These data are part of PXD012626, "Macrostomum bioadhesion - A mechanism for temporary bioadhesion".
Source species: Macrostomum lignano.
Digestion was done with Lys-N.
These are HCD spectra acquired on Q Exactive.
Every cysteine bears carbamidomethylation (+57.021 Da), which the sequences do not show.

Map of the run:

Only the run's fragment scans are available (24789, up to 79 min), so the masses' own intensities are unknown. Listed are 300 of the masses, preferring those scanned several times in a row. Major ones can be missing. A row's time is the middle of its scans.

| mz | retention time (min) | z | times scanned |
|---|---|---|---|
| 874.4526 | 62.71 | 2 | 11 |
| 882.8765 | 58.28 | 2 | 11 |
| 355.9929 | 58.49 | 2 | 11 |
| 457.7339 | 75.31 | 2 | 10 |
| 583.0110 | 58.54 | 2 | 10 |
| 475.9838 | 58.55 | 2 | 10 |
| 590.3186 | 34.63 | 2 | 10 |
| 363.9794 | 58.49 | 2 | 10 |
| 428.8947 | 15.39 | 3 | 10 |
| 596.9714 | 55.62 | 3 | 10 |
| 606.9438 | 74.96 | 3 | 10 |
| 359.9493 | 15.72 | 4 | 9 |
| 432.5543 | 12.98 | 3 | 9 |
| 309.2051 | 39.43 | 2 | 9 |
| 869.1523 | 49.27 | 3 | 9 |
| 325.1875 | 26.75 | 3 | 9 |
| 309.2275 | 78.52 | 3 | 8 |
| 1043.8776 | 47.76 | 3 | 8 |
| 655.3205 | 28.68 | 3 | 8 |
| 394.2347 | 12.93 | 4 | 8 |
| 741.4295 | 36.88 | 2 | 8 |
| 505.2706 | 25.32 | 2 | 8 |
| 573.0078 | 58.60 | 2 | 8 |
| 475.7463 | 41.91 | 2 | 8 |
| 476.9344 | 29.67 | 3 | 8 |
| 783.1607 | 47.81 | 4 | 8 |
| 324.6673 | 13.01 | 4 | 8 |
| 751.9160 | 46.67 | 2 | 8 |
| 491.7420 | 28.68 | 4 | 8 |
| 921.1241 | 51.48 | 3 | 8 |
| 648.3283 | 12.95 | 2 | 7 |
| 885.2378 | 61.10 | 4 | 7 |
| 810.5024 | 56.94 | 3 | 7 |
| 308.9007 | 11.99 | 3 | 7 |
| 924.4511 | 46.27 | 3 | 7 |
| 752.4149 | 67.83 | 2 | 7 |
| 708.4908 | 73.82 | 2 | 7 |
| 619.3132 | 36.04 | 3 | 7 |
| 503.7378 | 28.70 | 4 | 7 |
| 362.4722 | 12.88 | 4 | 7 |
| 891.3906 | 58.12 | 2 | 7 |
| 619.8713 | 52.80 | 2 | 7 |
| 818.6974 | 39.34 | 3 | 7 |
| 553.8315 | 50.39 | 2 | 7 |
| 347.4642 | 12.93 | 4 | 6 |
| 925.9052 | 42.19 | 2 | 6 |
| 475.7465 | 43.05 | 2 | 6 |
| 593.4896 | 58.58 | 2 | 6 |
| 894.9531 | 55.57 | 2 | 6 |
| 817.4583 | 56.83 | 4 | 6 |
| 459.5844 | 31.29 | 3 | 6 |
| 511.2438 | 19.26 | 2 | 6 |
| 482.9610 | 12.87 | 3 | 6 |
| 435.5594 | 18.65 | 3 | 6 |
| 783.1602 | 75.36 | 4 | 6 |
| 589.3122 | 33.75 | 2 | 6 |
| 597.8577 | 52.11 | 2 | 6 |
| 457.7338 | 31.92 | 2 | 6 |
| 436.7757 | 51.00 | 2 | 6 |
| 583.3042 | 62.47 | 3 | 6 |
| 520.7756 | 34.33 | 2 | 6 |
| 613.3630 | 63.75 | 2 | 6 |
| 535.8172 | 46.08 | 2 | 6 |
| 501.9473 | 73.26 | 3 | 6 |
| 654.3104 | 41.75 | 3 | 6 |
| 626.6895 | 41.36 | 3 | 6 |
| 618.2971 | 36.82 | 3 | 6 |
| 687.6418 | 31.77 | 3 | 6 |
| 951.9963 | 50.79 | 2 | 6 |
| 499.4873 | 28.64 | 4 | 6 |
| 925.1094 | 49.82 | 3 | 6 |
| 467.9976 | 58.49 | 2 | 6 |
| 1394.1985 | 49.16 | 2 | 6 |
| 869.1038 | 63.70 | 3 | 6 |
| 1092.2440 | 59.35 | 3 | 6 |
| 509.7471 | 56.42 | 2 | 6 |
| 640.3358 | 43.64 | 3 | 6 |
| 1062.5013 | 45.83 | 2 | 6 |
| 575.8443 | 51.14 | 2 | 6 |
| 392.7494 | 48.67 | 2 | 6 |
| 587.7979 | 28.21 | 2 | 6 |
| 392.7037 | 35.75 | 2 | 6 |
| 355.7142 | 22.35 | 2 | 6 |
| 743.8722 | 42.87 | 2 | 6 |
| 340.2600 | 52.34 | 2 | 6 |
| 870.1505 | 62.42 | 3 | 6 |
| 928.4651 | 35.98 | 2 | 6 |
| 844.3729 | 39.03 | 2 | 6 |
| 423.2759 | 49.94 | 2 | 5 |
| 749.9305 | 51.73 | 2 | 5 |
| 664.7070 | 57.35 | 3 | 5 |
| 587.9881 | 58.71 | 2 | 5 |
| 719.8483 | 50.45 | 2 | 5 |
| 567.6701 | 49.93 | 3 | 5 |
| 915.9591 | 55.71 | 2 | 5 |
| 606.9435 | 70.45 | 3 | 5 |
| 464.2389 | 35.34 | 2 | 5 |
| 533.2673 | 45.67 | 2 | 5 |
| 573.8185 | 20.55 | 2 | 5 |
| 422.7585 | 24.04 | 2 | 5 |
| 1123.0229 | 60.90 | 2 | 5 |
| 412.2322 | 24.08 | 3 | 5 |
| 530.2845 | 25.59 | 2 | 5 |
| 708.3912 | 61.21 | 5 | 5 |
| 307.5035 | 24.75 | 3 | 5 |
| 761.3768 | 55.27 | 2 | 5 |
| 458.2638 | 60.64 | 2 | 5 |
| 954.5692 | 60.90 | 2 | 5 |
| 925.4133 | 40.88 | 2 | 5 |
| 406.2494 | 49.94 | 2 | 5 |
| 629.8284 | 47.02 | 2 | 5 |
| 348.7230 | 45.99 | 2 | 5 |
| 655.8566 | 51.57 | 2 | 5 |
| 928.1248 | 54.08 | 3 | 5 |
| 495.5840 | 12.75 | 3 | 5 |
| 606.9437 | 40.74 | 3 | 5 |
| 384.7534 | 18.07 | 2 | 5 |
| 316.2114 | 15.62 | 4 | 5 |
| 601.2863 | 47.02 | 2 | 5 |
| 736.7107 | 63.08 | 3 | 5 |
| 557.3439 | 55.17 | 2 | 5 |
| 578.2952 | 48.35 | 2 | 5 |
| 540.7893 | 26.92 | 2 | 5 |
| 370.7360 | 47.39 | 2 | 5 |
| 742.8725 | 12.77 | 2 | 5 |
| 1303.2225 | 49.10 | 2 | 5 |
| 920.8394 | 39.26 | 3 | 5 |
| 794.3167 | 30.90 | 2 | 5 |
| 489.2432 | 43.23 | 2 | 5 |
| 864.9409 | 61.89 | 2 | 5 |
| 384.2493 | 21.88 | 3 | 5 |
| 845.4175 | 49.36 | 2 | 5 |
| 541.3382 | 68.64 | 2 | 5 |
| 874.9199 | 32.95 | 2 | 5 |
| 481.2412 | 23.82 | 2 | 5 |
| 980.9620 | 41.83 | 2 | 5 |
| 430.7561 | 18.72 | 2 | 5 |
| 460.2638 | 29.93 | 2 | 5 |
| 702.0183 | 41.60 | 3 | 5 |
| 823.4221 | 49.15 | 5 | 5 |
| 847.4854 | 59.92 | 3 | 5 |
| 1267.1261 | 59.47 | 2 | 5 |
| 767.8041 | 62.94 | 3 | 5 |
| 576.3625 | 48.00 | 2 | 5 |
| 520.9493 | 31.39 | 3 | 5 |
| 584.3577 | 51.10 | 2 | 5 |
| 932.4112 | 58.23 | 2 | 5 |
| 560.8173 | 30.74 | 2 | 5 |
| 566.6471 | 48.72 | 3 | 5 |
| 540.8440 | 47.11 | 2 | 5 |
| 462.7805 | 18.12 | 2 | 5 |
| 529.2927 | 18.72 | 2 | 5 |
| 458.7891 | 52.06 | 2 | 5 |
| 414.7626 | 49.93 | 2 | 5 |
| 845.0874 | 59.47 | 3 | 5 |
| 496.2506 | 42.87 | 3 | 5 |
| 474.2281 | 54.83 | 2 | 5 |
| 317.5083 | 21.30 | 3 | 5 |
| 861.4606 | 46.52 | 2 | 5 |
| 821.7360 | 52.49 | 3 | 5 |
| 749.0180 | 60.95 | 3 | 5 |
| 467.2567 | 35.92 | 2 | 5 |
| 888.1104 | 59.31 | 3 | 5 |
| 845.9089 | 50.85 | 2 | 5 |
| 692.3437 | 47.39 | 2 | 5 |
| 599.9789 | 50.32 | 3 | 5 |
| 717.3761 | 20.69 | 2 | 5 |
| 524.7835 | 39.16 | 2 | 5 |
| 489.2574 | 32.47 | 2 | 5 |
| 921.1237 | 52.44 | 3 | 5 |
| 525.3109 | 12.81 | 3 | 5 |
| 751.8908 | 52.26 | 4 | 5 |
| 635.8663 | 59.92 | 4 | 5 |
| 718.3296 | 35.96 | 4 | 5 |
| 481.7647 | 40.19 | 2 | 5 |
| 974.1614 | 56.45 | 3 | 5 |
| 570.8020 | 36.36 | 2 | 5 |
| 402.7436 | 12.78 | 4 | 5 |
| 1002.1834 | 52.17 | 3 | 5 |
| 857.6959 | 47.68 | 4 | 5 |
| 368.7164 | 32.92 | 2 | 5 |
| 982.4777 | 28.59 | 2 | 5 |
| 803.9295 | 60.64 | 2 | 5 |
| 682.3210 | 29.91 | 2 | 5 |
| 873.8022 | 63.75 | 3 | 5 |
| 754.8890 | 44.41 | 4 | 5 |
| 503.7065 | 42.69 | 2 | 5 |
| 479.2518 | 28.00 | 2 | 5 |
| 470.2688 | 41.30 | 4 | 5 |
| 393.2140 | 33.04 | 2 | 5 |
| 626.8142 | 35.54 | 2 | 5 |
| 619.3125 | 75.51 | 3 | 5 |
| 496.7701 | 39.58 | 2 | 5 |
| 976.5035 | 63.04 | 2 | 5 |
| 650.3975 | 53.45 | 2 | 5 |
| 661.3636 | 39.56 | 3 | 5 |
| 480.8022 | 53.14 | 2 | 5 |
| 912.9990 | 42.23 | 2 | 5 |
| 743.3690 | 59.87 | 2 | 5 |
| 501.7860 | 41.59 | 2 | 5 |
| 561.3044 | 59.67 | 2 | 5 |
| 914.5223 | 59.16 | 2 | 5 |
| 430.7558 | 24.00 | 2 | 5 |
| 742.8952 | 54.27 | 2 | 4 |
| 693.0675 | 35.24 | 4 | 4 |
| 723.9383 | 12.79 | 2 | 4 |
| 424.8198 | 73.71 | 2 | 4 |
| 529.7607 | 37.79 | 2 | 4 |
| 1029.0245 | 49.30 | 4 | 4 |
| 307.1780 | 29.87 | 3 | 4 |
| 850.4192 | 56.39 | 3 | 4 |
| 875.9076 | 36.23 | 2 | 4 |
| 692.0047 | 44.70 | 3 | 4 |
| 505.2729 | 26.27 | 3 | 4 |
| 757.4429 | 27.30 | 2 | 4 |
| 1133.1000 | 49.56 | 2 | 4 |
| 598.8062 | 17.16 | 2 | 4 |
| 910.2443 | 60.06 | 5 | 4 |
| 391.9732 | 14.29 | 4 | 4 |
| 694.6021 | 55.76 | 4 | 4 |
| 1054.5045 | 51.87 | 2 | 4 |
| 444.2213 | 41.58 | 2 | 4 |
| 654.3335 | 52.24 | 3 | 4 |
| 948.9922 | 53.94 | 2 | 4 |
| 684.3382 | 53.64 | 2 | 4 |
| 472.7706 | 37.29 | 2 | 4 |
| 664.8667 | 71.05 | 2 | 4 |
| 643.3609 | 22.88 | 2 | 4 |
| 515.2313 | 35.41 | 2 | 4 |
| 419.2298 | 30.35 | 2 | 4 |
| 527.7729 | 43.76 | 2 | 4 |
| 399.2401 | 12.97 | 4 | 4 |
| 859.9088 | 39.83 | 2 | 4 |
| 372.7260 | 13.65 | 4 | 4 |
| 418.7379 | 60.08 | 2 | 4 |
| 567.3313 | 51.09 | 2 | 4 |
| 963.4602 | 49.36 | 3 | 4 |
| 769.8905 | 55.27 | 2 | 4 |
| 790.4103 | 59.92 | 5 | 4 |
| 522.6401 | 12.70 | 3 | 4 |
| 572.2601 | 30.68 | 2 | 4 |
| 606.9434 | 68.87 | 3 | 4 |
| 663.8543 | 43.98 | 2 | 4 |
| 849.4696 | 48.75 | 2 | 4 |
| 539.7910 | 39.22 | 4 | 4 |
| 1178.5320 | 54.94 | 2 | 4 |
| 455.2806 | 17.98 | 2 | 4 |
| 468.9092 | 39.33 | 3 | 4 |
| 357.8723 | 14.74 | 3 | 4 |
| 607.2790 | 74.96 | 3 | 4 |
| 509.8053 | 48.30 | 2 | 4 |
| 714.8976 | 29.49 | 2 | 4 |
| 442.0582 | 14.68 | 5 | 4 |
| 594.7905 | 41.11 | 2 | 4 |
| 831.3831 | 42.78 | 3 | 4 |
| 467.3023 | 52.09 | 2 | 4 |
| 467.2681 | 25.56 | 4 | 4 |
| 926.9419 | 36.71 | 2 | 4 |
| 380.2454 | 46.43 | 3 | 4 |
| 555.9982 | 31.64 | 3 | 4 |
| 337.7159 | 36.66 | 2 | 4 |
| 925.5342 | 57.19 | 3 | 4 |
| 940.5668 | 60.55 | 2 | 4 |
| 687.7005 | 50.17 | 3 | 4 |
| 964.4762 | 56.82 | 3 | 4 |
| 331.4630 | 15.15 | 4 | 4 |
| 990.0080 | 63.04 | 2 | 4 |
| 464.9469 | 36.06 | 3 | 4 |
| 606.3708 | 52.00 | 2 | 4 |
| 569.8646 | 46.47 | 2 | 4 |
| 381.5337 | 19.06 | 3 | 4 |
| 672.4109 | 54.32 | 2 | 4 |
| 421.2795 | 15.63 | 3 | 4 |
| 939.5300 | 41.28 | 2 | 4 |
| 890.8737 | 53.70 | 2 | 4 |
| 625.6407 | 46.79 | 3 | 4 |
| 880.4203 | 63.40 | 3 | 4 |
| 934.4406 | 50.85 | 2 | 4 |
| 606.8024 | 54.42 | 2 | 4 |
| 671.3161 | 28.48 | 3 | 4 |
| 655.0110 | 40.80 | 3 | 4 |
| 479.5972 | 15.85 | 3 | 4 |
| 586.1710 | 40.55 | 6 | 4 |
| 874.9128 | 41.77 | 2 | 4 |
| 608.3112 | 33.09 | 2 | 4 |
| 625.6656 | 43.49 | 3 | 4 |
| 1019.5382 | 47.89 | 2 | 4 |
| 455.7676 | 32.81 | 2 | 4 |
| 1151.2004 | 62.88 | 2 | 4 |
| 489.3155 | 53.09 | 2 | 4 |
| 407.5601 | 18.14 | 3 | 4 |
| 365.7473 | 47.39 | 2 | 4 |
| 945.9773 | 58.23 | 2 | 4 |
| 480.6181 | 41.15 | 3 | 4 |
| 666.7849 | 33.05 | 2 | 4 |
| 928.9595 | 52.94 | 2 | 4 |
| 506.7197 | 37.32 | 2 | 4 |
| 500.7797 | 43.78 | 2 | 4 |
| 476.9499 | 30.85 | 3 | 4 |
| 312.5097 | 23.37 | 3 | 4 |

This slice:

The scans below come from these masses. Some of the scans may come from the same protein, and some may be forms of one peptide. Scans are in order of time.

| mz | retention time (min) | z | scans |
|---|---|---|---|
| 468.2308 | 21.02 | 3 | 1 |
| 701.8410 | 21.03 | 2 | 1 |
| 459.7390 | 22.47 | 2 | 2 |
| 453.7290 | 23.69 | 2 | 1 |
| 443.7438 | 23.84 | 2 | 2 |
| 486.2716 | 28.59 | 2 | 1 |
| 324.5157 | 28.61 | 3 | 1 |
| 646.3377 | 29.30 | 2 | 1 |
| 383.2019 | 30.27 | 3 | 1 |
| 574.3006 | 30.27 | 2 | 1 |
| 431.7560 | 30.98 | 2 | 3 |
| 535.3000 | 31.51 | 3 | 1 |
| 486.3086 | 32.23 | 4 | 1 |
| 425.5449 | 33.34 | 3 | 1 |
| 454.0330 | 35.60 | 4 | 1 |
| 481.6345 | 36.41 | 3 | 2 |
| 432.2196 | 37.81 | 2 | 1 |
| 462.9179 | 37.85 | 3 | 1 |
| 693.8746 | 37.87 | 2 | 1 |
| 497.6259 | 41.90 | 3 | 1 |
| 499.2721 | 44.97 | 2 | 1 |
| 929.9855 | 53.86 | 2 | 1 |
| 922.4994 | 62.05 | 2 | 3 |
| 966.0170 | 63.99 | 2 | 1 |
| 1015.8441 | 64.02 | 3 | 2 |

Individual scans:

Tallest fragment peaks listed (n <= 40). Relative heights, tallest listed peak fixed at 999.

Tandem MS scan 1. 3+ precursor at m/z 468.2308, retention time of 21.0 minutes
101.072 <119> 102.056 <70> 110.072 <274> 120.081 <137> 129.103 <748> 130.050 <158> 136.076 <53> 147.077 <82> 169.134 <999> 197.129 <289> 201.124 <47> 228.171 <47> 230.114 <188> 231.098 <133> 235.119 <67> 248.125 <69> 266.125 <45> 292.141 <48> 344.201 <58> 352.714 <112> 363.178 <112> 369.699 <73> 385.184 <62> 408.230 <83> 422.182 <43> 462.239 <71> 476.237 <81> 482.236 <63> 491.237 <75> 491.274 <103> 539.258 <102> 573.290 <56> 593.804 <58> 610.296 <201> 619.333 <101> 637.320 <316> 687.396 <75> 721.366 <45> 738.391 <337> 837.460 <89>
Proposed peptide: KAGDQSQVHFASQ [60%]; something else [40%]
Peaks accounted for: Imm-Q at 101.07; Imm-H at 110.07; Imm-F at 120.08; y1-NH3 at 130.05; y1 at 147.08; b9²⁺ at 476.24; b5-H2O at 482.24

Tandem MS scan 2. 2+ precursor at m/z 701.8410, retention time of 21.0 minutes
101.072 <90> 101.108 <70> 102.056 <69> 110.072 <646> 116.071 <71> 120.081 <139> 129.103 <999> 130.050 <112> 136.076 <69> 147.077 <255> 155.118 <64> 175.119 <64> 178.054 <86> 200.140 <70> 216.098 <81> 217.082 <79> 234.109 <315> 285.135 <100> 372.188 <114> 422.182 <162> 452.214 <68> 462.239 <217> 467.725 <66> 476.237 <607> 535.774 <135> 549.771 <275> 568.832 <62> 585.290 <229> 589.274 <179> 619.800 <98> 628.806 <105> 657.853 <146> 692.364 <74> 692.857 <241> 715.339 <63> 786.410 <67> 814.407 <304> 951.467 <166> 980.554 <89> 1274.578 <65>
Proposed peptide: KAGDQSQVHFASQ [99%]
Peaks accounted for: Imm-Q at 101.07; a1 at 101.11; Imm-H at 110.07; Imm-F at 120.08; y1-NH3 at 130.05; y1 at 147.08; b2 at 200.14; y2-H2O at 216.10; y2-NH3 at 217.08; y2 at 234.11; b6-H2O²⁺ at 285.14; b4 at 372.19; y4 at 452.21; b9-NH3²⁺ at 467.73; b9²⁺ at 476.24; b10²⁺ at 549.77; b11²⁺ at 585.29; y5 at 589.27; b12-H2O²⁺ at 619.80; b12²⁺ at 628.81; b7 at 715.34; a8 at 786.41; b8 at 814.41; b9 at 951.47; y12 at 1274.58

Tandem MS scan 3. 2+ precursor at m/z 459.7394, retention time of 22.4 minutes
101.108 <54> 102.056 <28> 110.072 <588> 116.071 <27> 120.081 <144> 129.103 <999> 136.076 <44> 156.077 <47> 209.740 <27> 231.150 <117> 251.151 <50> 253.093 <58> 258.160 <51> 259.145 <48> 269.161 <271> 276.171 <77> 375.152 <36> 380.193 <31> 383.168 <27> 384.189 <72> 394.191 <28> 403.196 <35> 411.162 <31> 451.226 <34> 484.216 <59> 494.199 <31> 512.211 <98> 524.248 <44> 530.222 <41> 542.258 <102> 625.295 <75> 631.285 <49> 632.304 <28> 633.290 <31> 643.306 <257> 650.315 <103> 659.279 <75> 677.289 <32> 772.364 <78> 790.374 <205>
Proposed peptide: KFTGTDHL [99%]
Peaks accounted for: a1 at 101.11; Imm-H at 110.07; Imm-F at 120.08; y2-H2O at 251.15; internal DH at 253.09; b2-H2O at 258.16; b2-NH3 at 259.15; y2 at 269.16; b2 at 276.17; internal TGTD at 375.15; y3 at 384.19; b7²⁺ at 394.19; internal GTDH at 411.16; p-NH3²⁺ at 451.23; y5-H2O at 524.25; y5 at 542.26; y6-H2O at 625.30; b6-H2O at 632.30; b6-NH3 at 633.29; y6 at 643.31; b6 at 650.32; y7-H2O at 772.36; y7 at 790.37

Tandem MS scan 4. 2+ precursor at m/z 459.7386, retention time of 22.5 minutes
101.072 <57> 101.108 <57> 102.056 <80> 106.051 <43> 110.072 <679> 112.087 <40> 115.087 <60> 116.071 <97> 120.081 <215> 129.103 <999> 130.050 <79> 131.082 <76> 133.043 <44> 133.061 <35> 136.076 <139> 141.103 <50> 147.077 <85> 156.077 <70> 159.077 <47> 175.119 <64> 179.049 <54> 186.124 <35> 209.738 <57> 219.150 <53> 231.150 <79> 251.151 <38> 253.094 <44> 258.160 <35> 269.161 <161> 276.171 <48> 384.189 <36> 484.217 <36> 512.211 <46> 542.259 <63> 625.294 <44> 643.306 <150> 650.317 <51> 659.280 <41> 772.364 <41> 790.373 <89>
Same precursor as scan 3 and at about the same time. Recurring here: scan 3's b2, b6, y2, y3, y5, y6 and y7.
Proposed peptide: KFTGTDHL [99%]
Peaks accounted for: a1 at 101.11; Imm-H at 110.07; Imm-F at 120.08; y2-H2O at 251.15; b2-H2O at 258.16; y2 at 269.16; b2 at 276.17; y3 at 384.19; y5 at 542.26; y6-H2O at 625.29; y6 at 643.31; b6 at 650.32; y7-H2O at 772.36; y7 at 790.37

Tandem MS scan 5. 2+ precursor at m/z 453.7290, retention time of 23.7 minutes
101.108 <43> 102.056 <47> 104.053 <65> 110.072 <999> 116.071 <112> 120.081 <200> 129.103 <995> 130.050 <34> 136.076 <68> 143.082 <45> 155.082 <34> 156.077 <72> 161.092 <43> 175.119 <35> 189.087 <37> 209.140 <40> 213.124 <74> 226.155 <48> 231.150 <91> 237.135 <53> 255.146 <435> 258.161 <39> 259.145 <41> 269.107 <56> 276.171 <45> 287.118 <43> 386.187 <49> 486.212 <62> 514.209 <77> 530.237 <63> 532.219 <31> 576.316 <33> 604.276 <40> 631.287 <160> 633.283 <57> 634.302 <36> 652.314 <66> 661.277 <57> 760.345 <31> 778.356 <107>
Proposed peptide: KFTGSMHV [99%]
Peaks accounted for: a1 at 101.11; Imm-M at 104.05; Imm-H at 110.07; Imm-F at 120.08; y2-H2O at 237.14; y2 at 255.15; b2-H2O at 258.16; b2-NH3 at 259.15; internal MH at 269.11; b2 at 276.17; y3 at 386.19; y5 at 530.24; y6 at 631.29; b6-H2O at 634.30; b6 at 652.31; y7-H2O at 760.35; y7 at 778.36

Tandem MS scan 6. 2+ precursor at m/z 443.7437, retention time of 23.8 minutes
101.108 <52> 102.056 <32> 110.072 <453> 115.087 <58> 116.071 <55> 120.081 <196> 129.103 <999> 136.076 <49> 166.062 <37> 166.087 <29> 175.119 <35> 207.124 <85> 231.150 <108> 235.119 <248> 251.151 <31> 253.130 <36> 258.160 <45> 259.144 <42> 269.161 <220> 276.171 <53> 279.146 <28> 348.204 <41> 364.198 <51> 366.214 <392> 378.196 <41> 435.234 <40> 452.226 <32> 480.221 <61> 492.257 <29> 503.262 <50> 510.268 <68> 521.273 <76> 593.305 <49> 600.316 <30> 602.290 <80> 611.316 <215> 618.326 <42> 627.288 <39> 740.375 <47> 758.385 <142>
Proposed peptide: KFTGSPHL [99%]
Peaks accounted for: a1 at 101.11; Imm-H at 110.07; Imm-F at 120.08; internal PH-CO at 207.12; internal PH at 235.12; y2-H2O at 251.15; b2-H2O at 258.16; b2-NH3 at 259.14; y2 at 269.16; b2 at 276.17; y3-H2O at 348.20; y3 at 366.21; b7²⁺ at 378.20; p-NH3²⁺ at 435.23; y5-H2O at 492.26; b5-H2O at 503.26; y5 at 510.27; b5 at 521.27; y6-H2O at 593.31; b6-H2O at 600.32; y6 at 611.32; b6 at 618.33; y7-H2O at 740.38; y7 at 758.39

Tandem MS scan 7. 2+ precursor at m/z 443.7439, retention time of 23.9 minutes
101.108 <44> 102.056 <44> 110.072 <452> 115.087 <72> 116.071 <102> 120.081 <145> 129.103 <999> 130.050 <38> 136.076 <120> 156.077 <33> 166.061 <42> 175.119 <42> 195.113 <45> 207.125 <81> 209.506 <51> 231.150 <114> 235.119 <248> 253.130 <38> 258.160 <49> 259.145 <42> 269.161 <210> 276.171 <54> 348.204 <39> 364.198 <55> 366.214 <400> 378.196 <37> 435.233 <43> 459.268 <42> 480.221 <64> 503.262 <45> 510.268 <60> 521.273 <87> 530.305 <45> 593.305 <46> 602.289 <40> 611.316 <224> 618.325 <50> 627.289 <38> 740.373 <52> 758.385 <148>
Same precursor as scan 6 and at about the same time. Recurring here: scan 6's b5, b6, b7²⁺, y2, y3, y5, y6 and y7.
Proposed peptide: KFTGSPHL [99%]
Peaks accounted for: a1 at 101.11; Imm-H at 110.07; Imm-F at 120.08; internal PH-CO at 207.13; internal PH at 235.12; b2-H2O at 258.16; b2-NH3 at 259.15; y2 at 269.16; b2 at 276.17; y3-H2O at 348.20; y3 at 366.21; b7²⁺ at 378.20; p-NH3²⁺ at 435.23; b5-H2O at 503.26; y5 at 510.27; b5 at 521.27; y6-H2O at 593.31; y6 at 611.32; b6 at 618.33; y7-H2O at 740.37; y7 at 758.39

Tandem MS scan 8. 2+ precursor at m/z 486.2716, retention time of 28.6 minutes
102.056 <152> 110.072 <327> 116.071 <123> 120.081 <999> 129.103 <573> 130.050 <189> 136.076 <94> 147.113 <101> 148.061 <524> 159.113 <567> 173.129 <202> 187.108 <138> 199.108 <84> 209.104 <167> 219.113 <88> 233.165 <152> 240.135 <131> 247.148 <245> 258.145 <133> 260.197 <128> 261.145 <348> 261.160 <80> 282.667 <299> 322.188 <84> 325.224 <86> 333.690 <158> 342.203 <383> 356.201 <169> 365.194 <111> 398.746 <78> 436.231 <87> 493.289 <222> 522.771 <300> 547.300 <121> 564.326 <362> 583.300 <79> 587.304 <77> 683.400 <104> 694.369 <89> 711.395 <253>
Proposed peptide: KNLHAFLE [99%]
Peaks accounted for: Imm-E at 102.06; Imm-H at 110.07; Imm-F at 120.08; y1-H2O at 130.05; y1 at 148.06; internal HA at 209.10; internal AF at 219.11; internal FL-CO at 233.17; b4²⁺ at 247.15; y2 at 261.15; internal FL at 261.16; b5²⁺ at 282.67; internal LHA at 322.19; b6²⁺ at 356.20; internal NLH at 365.19; internal NLHA at 436.23; b4 at 493.29; b5-NH3 at 547.30; b5 at 564.33; a6 at 683.40; b6-NH3 at 694.37; b6 at 711.40

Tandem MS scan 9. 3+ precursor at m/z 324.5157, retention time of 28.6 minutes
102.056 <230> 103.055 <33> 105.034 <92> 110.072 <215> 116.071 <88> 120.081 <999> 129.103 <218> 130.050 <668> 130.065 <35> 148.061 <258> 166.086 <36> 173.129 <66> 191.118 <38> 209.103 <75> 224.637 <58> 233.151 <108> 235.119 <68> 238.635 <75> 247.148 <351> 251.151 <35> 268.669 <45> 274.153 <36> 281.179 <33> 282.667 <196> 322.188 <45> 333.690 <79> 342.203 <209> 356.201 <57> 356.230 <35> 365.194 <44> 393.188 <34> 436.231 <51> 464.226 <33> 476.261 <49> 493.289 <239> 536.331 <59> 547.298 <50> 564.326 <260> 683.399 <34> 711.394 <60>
Same neutral mass as scan 8, at another charge and at about the same time. Recurring here: scan 8's b4, b4²⁺, b5, b5²⁺, b6, b6²⁺ and y1.
Proposed peptide: KNLHAFLE [99%]
Peaks accounted for: Imm-E at 102.06; Imm-H at 110.07; Imm-F at 120.08; y1-H2O at 130.05; y1 at 148.06; internal HA at 209.10; b4-NH3²⁺ at 238.64; b4²⁺ at 247.15; internal LH at 251.15; b5-NH3²⁺ at 274.15; b5²⁺ at 282.67; internal LHA at 322.19; b6²⁺ at 356.20; b3 at 356.23; internal NLH at 365.19; internal NLHA at 436.23; b4-NH3 at 476.26; b4 at 493.29; a5 at 536.33; b5-NH3 at 547.30; b5 at 564.33; a6 at 683.40; b6 at 711.39

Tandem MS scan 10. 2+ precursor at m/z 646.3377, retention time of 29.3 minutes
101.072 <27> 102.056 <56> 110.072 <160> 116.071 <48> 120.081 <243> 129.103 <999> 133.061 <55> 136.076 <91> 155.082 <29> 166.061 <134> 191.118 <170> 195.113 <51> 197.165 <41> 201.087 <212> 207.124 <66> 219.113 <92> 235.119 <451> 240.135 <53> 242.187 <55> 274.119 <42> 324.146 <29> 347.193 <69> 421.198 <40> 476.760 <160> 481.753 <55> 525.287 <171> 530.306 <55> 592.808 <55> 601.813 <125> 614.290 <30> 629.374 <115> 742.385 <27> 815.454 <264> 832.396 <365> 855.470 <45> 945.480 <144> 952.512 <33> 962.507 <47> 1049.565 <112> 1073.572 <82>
Proposed peptide: AFLNRDDIKEA [99%]
Peaks accounted for: Imm-E at 102.06; Imm-F at 120.08; a2 at 191.12; y2-H2O at 201.09; b2 at 219.11; y3 at 347.19; b10-H2O²⁺ at 592.81; b10²⁺ at 601.81; b7 at 832.40; b8 at 945.48; b9 at 1073.57

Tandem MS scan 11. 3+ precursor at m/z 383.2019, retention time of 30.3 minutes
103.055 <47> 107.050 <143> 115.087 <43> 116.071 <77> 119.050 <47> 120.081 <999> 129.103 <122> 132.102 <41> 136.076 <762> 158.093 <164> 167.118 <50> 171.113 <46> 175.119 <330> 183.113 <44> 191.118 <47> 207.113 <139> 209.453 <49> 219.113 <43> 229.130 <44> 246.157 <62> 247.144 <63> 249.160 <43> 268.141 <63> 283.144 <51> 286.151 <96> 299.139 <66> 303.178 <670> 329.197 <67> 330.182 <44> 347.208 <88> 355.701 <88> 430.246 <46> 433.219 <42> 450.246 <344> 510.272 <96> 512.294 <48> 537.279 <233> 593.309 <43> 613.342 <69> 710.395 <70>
Proposed peptide: KAFYTSFGAR [99%]
Peaks accounted for: Imm-F at 120.08; Imm-Y at 136.08; y1-NH3 at 158.09; y1 at 175.12; b2-NH3 at 183.11; internal AF-CO at 191.12; internal AF at 219.11; y2-NH3 at 229.13; y2 at 246.16; y3-NH3 at 286.15; y3 at 303.18; b3-H2O at 329.20; b3-NH3 at 330.18; b3 at 347.21; y4-NH3 at 433.22; y4 at 450.25; b4 at 510.27; y5 at 537.28; b5-H2O at 593.31

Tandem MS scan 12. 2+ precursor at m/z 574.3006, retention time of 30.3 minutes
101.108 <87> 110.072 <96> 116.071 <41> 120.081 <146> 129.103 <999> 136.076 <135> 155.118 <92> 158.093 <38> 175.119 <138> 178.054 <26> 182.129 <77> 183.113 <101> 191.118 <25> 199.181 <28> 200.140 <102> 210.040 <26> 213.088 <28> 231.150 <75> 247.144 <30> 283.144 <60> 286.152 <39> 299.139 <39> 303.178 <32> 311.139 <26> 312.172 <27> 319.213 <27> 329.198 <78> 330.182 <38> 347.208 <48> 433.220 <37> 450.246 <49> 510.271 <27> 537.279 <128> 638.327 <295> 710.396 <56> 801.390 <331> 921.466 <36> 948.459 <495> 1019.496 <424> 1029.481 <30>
Same neutral mass as scan 11, at another charge and at about the same time. Recurring here: scan 11's b3, b4, y1, y3, y4 and y5.
Proposed peptide: KAFYTSFGAR [99%]
Peaks accounted for: a1 at 101.11; Imm-F at 120.08; Imm-Y at 136.08; y1-NH3 at 158.09; y1 at 175.12; b2-H2O at 182.13; b2-NH3 at 183.11; b2 at 200.14; internal FY-CO at 283.14; y3-NH3 at 286.15; y3 at 303.18; internal FY at 311.14; a3 at 319.21; b3-H2O at 329.20; b3-NH3 at 330.18; b3 at 347.21; y4-NH3 at 433.22; y4 at 450.25; b4 at 510.27; y5 at 537.28; y6 at 638.33; y7 at 801.39; y8 at 948.46; y9 at 1019.50

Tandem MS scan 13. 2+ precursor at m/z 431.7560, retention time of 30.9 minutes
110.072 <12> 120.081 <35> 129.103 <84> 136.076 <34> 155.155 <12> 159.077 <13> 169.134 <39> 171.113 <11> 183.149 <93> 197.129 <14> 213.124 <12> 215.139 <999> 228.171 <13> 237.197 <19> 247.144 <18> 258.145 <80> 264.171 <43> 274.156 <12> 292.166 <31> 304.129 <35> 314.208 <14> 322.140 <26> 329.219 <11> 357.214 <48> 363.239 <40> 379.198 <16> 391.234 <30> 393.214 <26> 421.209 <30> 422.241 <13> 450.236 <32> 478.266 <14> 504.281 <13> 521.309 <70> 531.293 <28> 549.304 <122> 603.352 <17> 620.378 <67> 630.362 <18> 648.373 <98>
Proposed peptide: KLDYKPV [45%]; something else [55%]
Peaks accounted for: Imm-Y at 136.08; y2-H2O at 197.13; y2 at 215.14; internal YK-CO at 264.17; internal YK at 292.17; a3 at 329.22; b3 at 357.21; a5 at 620.38; b5-H2O at 630.36; b5 at 648.37

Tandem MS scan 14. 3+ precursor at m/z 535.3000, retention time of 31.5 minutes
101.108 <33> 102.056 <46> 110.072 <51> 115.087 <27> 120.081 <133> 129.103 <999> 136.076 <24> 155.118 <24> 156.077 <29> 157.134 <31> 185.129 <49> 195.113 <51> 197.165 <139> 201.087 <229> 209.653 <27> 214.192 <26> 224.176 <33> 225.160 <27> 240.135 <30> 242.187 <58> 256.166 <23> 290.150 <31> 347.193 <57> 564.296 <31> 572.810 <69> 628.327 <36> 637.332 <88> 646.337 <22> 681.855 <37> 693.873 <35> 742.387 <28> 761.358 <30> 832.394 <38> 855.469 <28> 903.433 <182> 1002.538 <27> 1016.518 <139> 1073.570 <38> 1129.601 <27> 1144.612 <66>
Proposed peptide: KIAAFLNRDDIKEA [90%]
Peaks accounted for: a1 at 101.11; Imm-E at 102.06; Imm-F at 120.08; y2-H2O at 201.09; a2 at 214.19; b2-H2O at 224.18; b2-NH3 at 225.16; b2 at 242.19; internal IAA at 256.17; internal AAF at 290.15; y3 at 347.19; b10-NH3²⁺ at 564.30; b10²⁺ at 572.81; y11-H2O²⁺ at 637.33; y11²⁺ at 646.34; y12²⁺ at 681.86; y9 at 1073.57; b10 at 1144.61

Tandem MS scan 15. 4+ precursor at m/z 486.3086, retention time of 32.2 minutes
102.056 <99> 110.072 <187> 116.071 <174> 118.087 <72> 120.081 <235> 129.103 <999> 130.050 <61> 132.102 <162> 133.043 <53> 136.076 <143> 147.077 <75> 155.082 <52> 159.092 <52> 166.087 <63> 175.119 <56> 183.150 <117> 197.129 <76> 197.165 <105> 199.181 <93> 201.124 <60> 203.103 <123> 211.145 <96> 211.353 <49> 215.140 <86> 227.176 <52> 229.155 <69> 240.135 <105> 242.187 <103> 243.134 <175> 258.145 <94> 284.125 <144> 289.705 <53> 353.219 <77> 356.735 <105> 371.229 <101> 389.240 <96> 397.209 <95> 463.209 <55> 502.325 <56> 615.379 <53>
Proposed peptide: KKILEINPRHPLIKEL selected as M+1 [90%]
Peaks accounted for: Imm-E at 102.06; Imm-H at 110.07; b2²⁺ at 129.10; y1 at 132.10; internal PL-CO at 183.15; internal IL-CO at 199.18; internal PL at 211.15; internal IL at 227.18; internal KE-H2O at 240.14; b4²⁺ at 242.19; y2-H2O at 243.13; internal KE at 258.15; y6²⁺ at 356.74; y3-H2O at 371.23; y3 at 389.24; y4 at 502.33; b10²⁺ at 615.38

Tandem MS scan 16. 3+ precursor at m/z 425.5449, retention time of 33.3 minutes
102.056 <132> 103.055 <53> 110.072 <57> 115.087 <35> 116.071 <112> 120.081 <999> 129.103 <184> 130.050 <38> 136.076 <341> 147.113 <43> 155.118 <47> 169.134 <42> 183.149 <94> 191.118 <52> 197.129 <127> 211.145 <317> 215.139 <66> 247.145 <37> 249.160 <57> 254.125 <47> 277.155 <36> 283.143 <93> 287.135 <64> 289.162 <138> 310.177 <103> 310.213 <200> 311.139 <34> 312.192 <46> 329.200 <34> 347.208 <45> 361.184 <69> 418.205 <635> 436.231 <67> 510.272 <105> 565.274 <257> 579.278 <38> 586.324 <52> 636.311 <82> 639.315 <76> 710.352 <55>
Proposed peptide: KAFYEAFGGRE [99%]
Peaks accounted for: Imm-E at 102.06; Imm-F at 120.08; y1-H2O at 130.05; Imm-Y at 136.08; y5²⁺ at 283.14; y2-NH3 at 287.14; internal FY at 311.14; b3-H2O at 329.20; b3 at 347.21; y3 at 361.18; y4 at 418.21; b4 at 510.27; y5 at 565.27; y6 at 636.31; b5 at 639.32; b6 at 710.35

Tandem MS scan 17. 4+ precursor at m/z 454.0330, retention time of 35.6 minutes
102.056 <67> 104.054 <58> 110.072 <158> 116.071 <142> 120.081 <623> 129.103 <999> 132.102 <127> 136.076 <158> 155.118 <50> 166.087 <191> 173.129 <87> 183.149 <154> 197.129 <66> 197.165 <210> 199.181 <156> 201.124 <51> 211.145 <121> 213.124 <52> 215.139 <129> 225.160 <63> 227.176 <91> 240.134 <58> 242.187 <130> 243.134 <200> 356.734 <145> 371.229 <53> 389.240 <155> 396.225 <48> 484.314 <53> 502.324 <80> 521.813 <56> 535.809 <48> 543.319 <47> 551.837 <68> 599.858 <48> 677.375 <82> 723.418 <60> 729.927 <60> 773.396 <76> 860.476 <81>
Proposed peptide: KILEINPRHPLIKEL [99%]
Peaks accounted for: Imm-E at 102.06; Imm-H at 110.07; y1 at 132.10; b2-NH3 at 225.16; b2 at 242.19; y2-H2O at 243.13; y6²⁺ at 356.73; y3-H2O at 371.23; y3 at 389.24; b4 at 484.31; y4 at 502.32; y9²⁺ at 551.84; b10²⁺ at 599.86; y12²⁺ at 729.93

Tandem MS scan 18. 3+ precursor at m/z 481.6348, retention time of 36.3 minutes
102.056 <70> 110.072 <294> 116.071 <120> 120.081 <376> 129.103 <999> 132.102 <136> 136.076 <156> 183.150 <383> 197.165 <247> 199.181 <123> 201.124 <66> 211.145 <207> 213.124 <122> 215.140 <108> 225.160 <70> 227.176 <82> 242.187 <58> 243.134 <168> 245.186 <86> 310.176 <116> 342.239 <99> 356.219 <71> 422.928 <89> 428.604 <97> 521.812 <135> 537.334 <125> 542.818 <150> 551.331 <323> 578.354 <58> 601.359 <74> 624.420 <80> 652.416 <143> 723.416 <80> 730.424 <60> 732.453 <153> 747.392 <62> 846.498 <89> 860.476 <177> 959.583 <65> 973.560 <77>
Proposed peptide: KILEINPRHPLI [99%]
Peaks accounted for: Imm-E at 102.06; Imm-H at 110.07; y1 at 132.10; b2-NH3 at 225.16; y2-H2O at 227.18; b2 at 242.19; y2 at 245.19; y3 at 342.24; internal ILE at 356.22; b9-NH3²⁺ at 542.82; b9²⁺ at 551.33; y10²⁺ at 601.36; y6 at 732.45; y7 at 846.50; y8 at 959.58

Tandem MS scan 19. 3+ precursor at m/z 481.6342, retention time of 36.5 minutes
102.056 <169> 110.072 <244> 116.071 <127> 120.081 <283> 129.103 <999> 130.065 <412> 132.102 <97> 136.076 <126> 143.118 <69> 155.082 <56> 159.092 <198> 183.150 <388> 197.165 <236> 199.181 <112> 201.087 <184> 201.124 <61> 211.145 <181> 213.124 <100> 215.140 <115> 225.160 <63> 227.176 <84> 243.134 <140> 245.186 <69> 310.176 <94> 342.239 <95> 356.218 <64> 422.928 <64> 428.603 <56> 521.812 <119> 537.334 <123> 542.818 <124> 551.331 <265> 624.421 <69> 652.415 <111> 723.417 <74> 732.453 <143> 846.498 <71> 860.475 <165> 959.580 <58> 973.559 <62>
The same precursor as scan 18 and at about the same time. Recurring here: that scan's b9²⁺, y1, y2, y3, y6, y7 and y8.
Proposed peptide: KILEINPRHPLI [99%]
Peaks accounted for: Imm-E at 102.06; Imm-H at 110.07; y1 at 132.10; b2-NH3 at 225.16; y2-H2O at 227.18; y2 at 245.19; y3 at 342.24; internal ILE at 356.22; b9-NH3²⁺ at 542.82; b9²⁺ at 551.33; y6 at 732.45; y7 at 846.50; y8 at 959.58

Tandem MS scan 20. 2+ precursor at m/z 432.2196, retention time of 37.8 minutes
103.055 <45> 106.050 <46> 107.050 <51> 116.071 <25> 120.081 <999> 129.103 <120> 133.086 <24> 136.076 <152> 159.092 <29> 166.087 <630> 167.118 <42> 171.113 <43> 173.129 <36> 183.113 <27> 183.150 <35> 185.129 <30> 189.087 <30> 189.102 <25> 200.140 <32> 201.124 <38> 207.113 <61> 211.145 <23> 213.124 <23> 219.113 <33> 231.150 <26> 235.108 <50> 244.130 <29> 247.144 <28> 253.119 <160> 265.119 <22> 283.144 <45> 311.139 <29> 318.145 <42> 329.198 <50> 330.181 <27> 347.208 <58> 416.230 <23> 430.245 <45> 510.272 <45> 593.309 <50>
Relative to scan 11, this peptide measures about 284.16 Da lighter. Shared peaks include that scan's b3 and b4. Shifted by that mass: scan 11's y4 to 166.09 (y1 here), y5 to 253.12 (y2 here).
Proposed peptide: KAFYTSF [99%]
Peaks accounted for: Imm-F at 120.08; Imm-Y at 136.08; y1 at 166.09; b2-NH3 at 183.11; internal TS at 189.09; b2 at 200.14; internal AF at 219.11; y2-H2O at 235.11; y2 at 253.12; internal YT at 265.12; internal FY-CO at 283.14; internal FY at 311.14; b3-H2O at 329.20; b3-NH3 at 330.18; b3 at 347.21; b4 at 510.27; b5-H2O at 593.31

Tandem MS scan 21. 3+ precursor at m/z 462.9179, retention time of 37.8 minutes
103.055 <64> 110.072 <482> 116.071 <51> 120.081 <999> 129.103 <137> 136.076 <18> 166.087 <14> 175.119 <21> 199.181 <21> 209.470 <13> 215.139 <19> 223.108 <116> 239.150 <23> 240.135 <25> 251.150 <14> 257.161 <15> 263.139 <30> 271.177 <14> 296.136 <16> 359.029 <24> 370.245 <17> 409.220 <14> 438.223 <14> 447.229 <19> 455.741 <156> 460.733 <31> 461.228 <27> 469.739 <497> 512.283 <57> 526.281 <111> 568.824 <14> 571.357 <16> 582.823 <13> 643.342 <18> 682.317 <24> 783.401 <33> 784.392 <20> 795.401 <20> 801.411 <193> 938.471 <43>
Proposed peptide: KQLTGDSAHLLFG [99%]
Peaks accounted for: Imm-H at 110.07; Imm-F at 120.08; internal LT at 215.14; y2 at 223.11; b2-H2O at 239.15; b2-NH3 at 240.14; internal HL at 251.15; b2 at 257.16; internal SAH at 296.14; b3 at 370.25; internal SAHL at 409.22; b9-H2O²⁺ at 460.73; b9-NH3²⁺ at 461.23; b9²⁺ at 469.74; b10²⁺ at 526.28; b11²⁺ at 582.82; b6 at 643.34; b8-H2O at 783.40; b8-NH3 at 784.39; b8 at 801.41; b9 at 938.47

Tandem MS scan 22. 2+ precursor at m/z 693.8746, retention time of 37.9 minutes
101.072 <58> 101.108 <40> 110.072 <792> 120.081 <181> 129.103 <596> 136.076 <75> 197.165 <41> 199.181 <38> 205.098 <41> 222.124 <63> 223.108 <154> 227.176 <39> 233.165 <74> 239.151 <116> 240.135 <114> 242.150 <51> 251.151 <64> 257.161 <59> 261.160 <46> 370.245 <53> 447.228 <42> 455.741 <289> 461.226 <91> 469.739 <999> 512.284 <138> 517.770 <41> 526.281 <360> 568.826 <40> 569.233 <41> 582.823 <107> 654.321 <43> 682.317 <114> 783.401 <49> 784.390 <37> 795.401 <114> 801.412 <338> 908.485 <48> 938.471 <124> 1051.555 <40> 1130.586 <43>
Same neutral mass as scan 21, at another charge and at about the same time. Recurring here: that scan's b2, b3, b8, b9, b9²⁺, b10²⁺, b11²⁺ and y2.
Proposed peptide: KQLTGDSAHLLFG [99%]
Peaks accounted for: Imm-Q at 101.07; a1 at 101.11; Imm-H at 110.07; Imm-F at 120.08; internal LL-CO at 199.18; y2-H2O at 205.10; y2 at 223.11; internal LL at 227.18; internal LF-CO at 233.17; b2-H2O at 239.15; b2-NH3 at 240.14; internal QL at 242.15; internal HL at 251.15; b2 at 257.16; internal LF at 261.16; b3 at 370.25; b9-NH3²⁺ at 461.23; b9²⁺ at 469.74; b10-NH3²⁺ at 517.77; b10²⁺ at 526.28; b11²⁺ at 582.82; b8-H2O at 783.40; b8-NH3 at 784.39; b8 at 801.41; b9 at 938.47; b10 at 1051.56; y11 at 1130.59

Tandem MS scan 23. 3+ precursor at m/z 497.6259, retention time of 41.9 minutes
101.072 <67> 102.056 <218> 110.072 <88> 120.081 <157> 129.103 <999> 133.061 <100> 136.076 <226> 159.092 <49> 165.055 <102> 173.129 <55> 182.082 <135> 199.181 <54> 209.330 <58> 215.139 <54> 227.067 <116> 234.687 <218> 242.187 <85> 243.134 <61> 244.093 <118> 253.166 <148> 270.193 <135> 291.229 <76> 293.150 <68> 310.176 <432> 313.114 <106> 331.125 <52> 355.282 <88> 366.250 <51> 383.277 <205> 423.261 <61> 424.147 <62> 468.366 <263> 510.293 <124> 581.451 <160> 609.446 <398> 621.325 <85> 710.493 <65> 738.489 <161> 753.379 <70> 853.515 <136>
Proposed peptide: IRLILEDQSIKY [99%]
Peaks accounted for: Imm-Q at 101.07; Imm-E at 102.06; Imm-Y at 136.08; y1 at 182.08; internal LE-CO at 215.14; internal IK at 242.19; internal LE at 243.13; internal DQ at 244.09; b2-NH3 at 253.17; b2 at 270.19; y2-NH3 at 293.15; y2 at 310.18; internal DQS-H2O at 313.11; internal DQS at 331.13; a3 at 355.28; b3-NH3 at 366.25; b3 at 383.28; y3 at 423.26; y4 at 510.29; a5 at 581.45; b5 at 609.45; y5-NH3 at 621.33; a6 at 710.49; b6 at 738.49; y6 at 753.38; b7 at 853.52

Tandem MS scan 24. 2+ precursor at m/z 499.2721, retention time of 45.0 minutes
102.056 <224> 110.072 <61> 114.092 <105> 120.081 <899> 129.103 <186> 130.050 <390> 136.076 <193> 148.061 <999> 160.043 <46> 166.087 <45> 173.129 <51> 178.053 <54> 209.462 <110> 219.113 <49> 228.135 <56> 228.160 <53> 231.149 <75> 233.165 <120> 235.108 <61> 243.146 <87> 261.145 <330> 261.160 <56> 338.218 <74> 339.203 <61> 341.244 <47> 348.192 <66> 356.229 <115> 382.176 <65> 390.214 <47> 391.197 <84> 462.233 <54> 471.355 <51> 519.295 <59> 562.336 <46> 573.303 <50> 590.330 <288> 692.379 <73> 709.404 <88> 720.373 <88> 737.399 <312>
Proposed peptide: KNLYAFLE [99%]
Peaks accounted for: Imm-E at 102.06; Imm-F at 120.08; y1-H2O at 130.05; Imm-Y at 136.08; y1 at 148.06; internal AF at 219.11; internal NL at 228.14; internal FL-CO at 233.17; internal YA at 235.11; b2 at 243.15; y2 at 261.15; internal FL at 261.16; b3-H2O at 338.22; b3-NH3 at 339.20; internal LYA at 348.19; b3 at 356.23; internal YAF at 382.18; internal NLY at 391.20; internal NLYA at 462.23; b4 at 519.30; a5 at 562.34; b5-NH3 at 573.30; b5 at 590.33; a6 at 709.40; b6-NH3 at 720.37; b6 at 737.40

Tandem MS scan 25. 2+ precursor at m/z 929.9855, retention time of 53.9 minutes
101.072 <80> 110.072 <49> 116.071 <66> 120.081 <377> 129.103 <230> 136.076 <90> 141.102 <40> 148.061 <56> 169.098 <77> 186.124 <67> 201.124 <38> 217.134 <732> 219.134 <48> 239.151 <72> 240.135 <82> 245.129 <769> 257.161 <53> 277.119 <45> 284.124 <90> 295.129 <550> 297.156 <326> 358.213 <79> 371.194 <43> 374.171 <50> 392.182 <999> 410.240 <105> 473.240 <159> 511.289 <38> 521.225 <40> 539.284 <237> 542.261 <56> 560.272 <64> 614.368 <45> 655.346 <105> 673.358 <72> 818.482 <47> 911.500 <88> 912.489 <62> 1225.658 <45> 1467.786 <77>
Proposed peptide: KQPFIDSIPAQLEPFE [90%]
Peaks accounted for: Imm-Q at 101.07; Imm-F at 120.08; internal PA-CO at 141.10; y1 at 148.06; internal PA at 169.10; internal SI at 201.12; internal PF-CO at 217.13; b2-H2O at 239.15; b2-NH3 at 240.14; internal PF at 245.13; b2 at 257.16; y2-H2O at 277.12; y2 at 295.13; internal PAQ at 297.16; internal PFI at 358.21; internal QLE at 371.19; y3-H2O at 374.17; y3 at 392.18; internal IPAQ at 410.24; internal PFID at 473.24; y4 at 521.23; internal PAQLE at 539.28; internal PFIDS at 560.27; b5 at 614.37; internal PFIDSI at 673.36; b8-H2O at 911.50; b8-NH3 at 912.49; b11 at 1225.66; b13 at 1467.79

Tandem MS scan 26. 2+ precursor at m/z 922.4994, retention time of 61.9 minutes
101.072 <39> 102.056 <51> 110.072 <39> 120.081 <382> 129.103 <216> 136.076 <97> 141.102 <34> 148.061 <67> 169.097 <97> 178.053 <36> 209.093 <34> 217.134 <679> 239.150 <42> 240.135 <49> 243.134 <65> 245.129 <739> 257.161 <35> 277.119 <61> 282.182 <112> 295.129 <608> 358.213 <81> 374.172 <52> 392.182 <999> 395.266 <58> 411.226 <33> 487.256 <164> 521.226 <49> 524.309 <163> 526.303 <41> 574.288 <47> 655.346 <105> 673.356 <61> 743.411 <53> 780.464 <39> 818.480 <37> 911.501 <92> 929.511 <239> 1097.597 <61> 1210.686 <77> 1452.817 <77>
Proposed peptide: KQPFLESVPALLEPFE [99%]
Peaks accounted for: Imm-Q at 101.07; Imm-E at 102.06; Imm-F at 120.08; internal PA-CO at 141.10; y1 at 148.06; internal PA at 169.10; internal PF-CO at 217.13; b2-H2O at 239.15; b2-NH3 at 240.14; internal LE at 243.13; internal PF at 245.13; b2 at 257.16; y2-H2O at 277.12; internal PAL at 282.18; y2 at 295.13; internal PFL at 358.21; y3-H2O at 374.17; y3 at 392.18; internal PALL at 395.27; internal PFLE at 487.26; y4 at 521.23; internal PALLE at 524.31; internal PFLES at 574.29; internal PFLESV at 673.36; b6 at 743.41; b8-H2O at 911.50; b8 at 929.51; b10 at 1097.60; b11 at 1210.69; b13 at 1452.82

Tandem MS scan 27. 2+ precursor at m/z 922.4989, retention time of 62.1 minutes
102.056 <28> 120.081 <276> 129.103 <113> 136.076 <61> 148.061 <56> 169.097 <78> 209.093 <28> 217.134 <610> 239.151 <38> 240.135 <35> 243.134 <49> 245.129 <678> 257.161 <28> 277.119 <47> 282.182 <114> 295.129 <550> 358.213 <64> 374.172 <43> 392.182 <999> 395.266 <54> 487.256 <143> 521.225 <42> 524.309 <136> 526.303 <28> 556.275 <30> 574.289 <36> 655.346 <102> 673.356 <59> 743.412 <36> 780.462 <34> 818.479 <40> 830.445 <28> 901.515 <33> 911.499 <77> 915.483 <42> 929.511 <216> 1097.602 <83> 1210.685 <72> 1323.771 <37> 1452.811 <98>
Same precursor as scan 26 and at about the same time. Recurring here: scan 26's b8, b10, b11, b13, y1, y2, y3 and y4.
Proposed peptide: KQPFLESVPALLEPFE [99%]
Peaks accounted for: Imm-E at 102.06; Imm-F at 120.08; y1 at 148.06; internal PA at 169.10; internal PF-CO at 217.13; b2-H2O at 239.15; b2-NH3 at 240.14; internal LE at 243.13; internal PF at 245.13; b2 at 257.16; y2-H2O at 277.12; internal PAL at 282.18; y2 at 295.13; internal PFL at 358.21; y3-H2O at 374.17; y3 at 392.18; internal PALL at 395.27; internal PFLE at 487.26; y4 at 521.23; internal PALLE at 524.31; internal PFLES at 574.29; internal PFLESV at 673.36; b6 at 743.41; b7 at 830.45; a8 at 901.52; b8-H2O at 911.50; y8 at 915.48; b8 at 929.51; b10 at 1097.60; b11 at 1210.69; b12 at 1323.77; b13 at 1452.81

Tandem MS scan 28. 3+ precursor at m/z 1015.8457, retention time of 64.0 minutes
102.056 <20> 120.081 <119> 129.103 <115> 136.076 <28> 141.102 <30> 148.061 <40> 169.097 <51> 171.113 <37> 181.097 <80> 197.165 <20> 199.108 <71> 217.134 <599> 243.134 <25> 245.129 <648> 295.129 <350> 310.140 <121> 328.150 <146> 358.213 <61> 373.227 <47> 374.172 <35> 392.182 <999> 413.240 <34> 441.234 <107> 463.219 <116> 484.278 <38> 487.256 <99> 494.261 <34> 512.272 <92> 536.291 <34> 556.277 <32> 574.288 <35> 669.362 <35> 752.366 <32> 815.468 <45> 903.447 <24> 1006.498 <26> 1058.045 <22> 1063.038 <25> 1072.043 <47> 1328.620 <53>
Proposed peptide: KMIYTDYENGLKPFLESIPTELAPFE [90%]
Peaks accounted for: Imm-E at 102.06; Imm-F at 120.08; Imm-Y at 136.08; internal AP-CO at 141.10; y1 at 148.06; internal AP at 169.10; internal GL at 171.11; internal PT-H2O at 181.10; internal PT at 199.11; internal PF-CO at 217.13; internal LE at 243.13; internal PF at 245.13; y2 at 295.13; internal PTE-H2O at 310.14; internal PTE at 328.15; internal PFL at 358.21; b3 at 373.23; y3-H2O at 374.17; y3 at 392.18; internal IPTE at 441.23; y4 at 463.22; internal PFLE at 487.26; internal PTELA at 512.27; b4 at 536.29; internal PFLES at 574.29; b6 at 752.37; y8 at 903.45; b17-H2O²⁺ at 1006.50; b18-H2O²⁺ at 1063.04; b18²⁺ at 1072.04; b11 at 1328.62

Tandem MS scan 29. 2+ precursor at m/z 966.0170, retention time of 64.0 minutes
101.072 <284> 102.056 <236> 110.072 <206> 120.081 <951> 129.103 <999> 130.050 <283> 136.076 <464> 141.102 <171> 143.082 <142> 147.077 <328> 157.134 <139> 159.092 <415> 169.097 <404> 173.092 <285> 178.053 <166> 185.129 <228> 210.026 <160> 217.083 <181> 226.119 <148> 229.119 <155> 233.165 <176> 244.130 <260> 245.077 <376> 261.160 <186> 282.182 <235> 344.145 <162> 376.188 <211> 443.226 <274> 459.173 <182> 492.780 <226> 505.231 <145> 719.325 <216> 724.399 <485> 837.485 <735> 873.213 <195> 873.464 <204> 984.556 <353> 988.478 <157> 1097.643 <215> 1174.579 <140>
Proposed peptide: KENAPAIIFIDEVDAIAT selected as M+1 [90%]
Peaks accounted for: y1-H2O at 102.06; Imm-F at 120.08; y2-H2O at 173.09; internal PAI at 282.18; internal DEV at 344.15; internal FID at 376.19; b4 at 443.23; internal DEVD at 459.17; b9²⁺ at 492.78; internal FIDE at 505.23; b7 at 724.40; b8 at 837.49; b9 at 984.56; b10 at 1097.64

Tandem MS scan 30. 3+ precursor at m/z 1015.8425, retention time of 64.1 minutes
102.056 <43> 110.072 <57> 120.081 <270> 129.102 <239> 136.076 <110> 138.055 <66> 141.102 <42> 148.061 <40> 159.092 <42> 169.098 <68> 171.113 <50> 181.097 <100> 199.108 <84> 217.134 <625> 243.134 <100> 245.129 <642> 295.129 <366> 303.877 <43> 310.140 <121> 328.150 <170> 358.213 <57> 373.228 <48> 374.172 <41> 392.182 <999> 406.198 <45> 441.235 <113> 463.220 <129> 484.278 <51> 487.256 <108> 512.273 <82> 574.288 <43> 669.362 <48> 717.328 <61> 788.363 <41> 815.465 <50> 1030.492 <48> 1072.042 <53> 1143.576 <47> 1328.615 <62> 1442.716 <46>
The same precursor as scan 28 and at about the same time. Shared peaks include that scan's b3, b11, b18²⁺, y1, y2, y3 and y4.
Proposed peptide: KMIYTDYENGLKPFLESIPTELAPFE [90%]
Peaks accounted for: Imm-E at 102.06; Imm-F at 120.08; Imm-Y at 136.08; y1 at 148.06; y2 at 295.13; internal PTE-H2O at 310.14; internal PTE at 328.15; internal PFL at 358.21; b3 at 373.23; y3-H2O at 374.17; y3 at 392.18; internal IPTE at 441.24; y4 at 463.22; internal PFLE at 487.26; internal PTELA at 512.27; internal PFLES at 574.29; b18²⁺ at 1072.04; b11 at 1328.62

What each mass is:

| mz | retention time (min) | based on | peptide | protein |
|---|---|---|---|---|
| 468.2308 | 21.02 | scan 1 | KAGDQSQVHFASQ (uncertain) | Histidine kinase/HSP90-like ATPase domain-containing protein (A0A267DA48), if the peptide is right |
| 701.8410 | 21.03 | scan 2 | KAGDQSQVHFASQ | Histidine kinase/HSP90-like ATPase domain-containing protein (A0A267DA48) |
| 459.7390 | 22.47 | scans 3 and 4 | KFTGTDHL | glutathione transferase (A0A1I8HV54) |
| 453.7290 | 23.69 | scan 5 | KFTGSMHV | a variant or close relative of glutathione transferase (A0A1I8HV54) |
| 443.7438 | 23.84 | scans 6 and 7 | KFTGSPHL | a variant or close relative of glutathione transferase (A0A1I8HV54) |
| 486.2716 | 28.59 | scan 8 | KNLHAFLE | glutathione transferase (A0A1I8HV54) |
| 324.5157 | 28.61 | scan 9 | KNLHAFLE | glutathione transferase (A0A1I8HV54) |
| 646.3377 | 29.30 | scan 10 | AFLNRDDIKEA | glutathione transferase (A0A1I8HV54) |
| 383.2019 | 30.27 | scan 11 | KAFYTSFGAR | glutathione transferase (A0A1I8HV54) |
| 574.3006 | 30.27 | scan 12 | KAFYTSFGAR | glutathione transferase (A0A1I8HV54) |
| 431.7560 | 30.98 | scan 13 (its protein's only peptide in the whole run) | KLDYKPV (only a guess) | AAA domain-containing protein (A0A1I8H3P2), if the peptide is right (rests on one peptide) |
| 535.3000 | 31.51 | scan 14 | KIAAFLNRDDIKEA | glutathione transferase (A0A1I8HV54) |
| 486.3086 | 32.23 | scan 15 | KKILEINPRHPLIKEL selected as M+1 | Histidine kinase/HSP90-like ATPase domain-containing protein (A0A267DA48) |
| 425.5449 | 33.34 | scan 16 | KAFYEAFGGRE | glutathione transferase (A0A1I8HV54) |
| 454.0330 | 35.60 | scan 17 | KILEINPRHPLIKEL | Histidine kinase/HSP90-like ATPase domain-containing protein (A0A267DA48) |
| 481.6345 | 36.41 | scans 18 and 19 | KILEINPRHPLI | Histidine kinase/HSP90-like ATPase domain-containing protein (A0A267DA48) |
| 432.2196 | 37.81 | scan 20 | KAFYTSF | glutathione transferase (A0A1I8HV54) |
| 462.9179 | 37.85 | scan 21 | KQLTGDSAHLLFG | glutathione transferase (A0A1I8HV54) |
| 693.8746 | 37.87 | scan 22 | KQLTGDSAHLLFG | glutathione transferase (A0A1I8HV54) |
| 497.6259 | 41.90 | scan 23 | IRLILEDQSIKY | a variant or close relative of glutathione transferase (A0A1I8HV54) |
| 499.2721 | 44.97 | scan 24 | KNLYAFLE | a variant or close relative of glutathione transferase (A0A1I8HV54) |
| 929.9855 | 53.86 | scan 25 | KQPFIDSIPAQLEPFE | glutathione transferase (A0A1I8HV54) |
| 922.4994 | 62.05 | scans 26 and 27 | KQPFLESVPALLEPFE | a variant or close relative of glutathione transferase (A0A1I8HV54) |
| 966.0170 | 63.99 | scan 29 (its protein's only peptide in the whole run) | KENAPAIIFIDEVDAIAT selected as M+1 | Uncharacterized protein (A0A267G7Z6) (rests on one peptide) |
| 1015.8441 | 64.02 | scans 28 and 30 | KMIYTDYENGLKPFLESIPTELAPFE | glutathione transferase (A0A1I8HV54) |

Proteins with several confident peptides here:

- Scans 2, 15, 17, 18 and 19: 4 peptides of Histidine kinase/HSP90-like ATPase domain-containing protein (BOX15_Mlig026879g3, A0A267DA48). These scans cover residues 669-697 of its 786 residues. Scan 1 may belong here too.
- Scans 3, 4, 5, 6, 7, 8, 9, 10, 11, 12, 14, 16, 20, 21, 22, 23, 24, 25, 26, 27, 28 and 30: 15 peptides of glutathione transferase (A0A1I8HV54) or of its close relatives.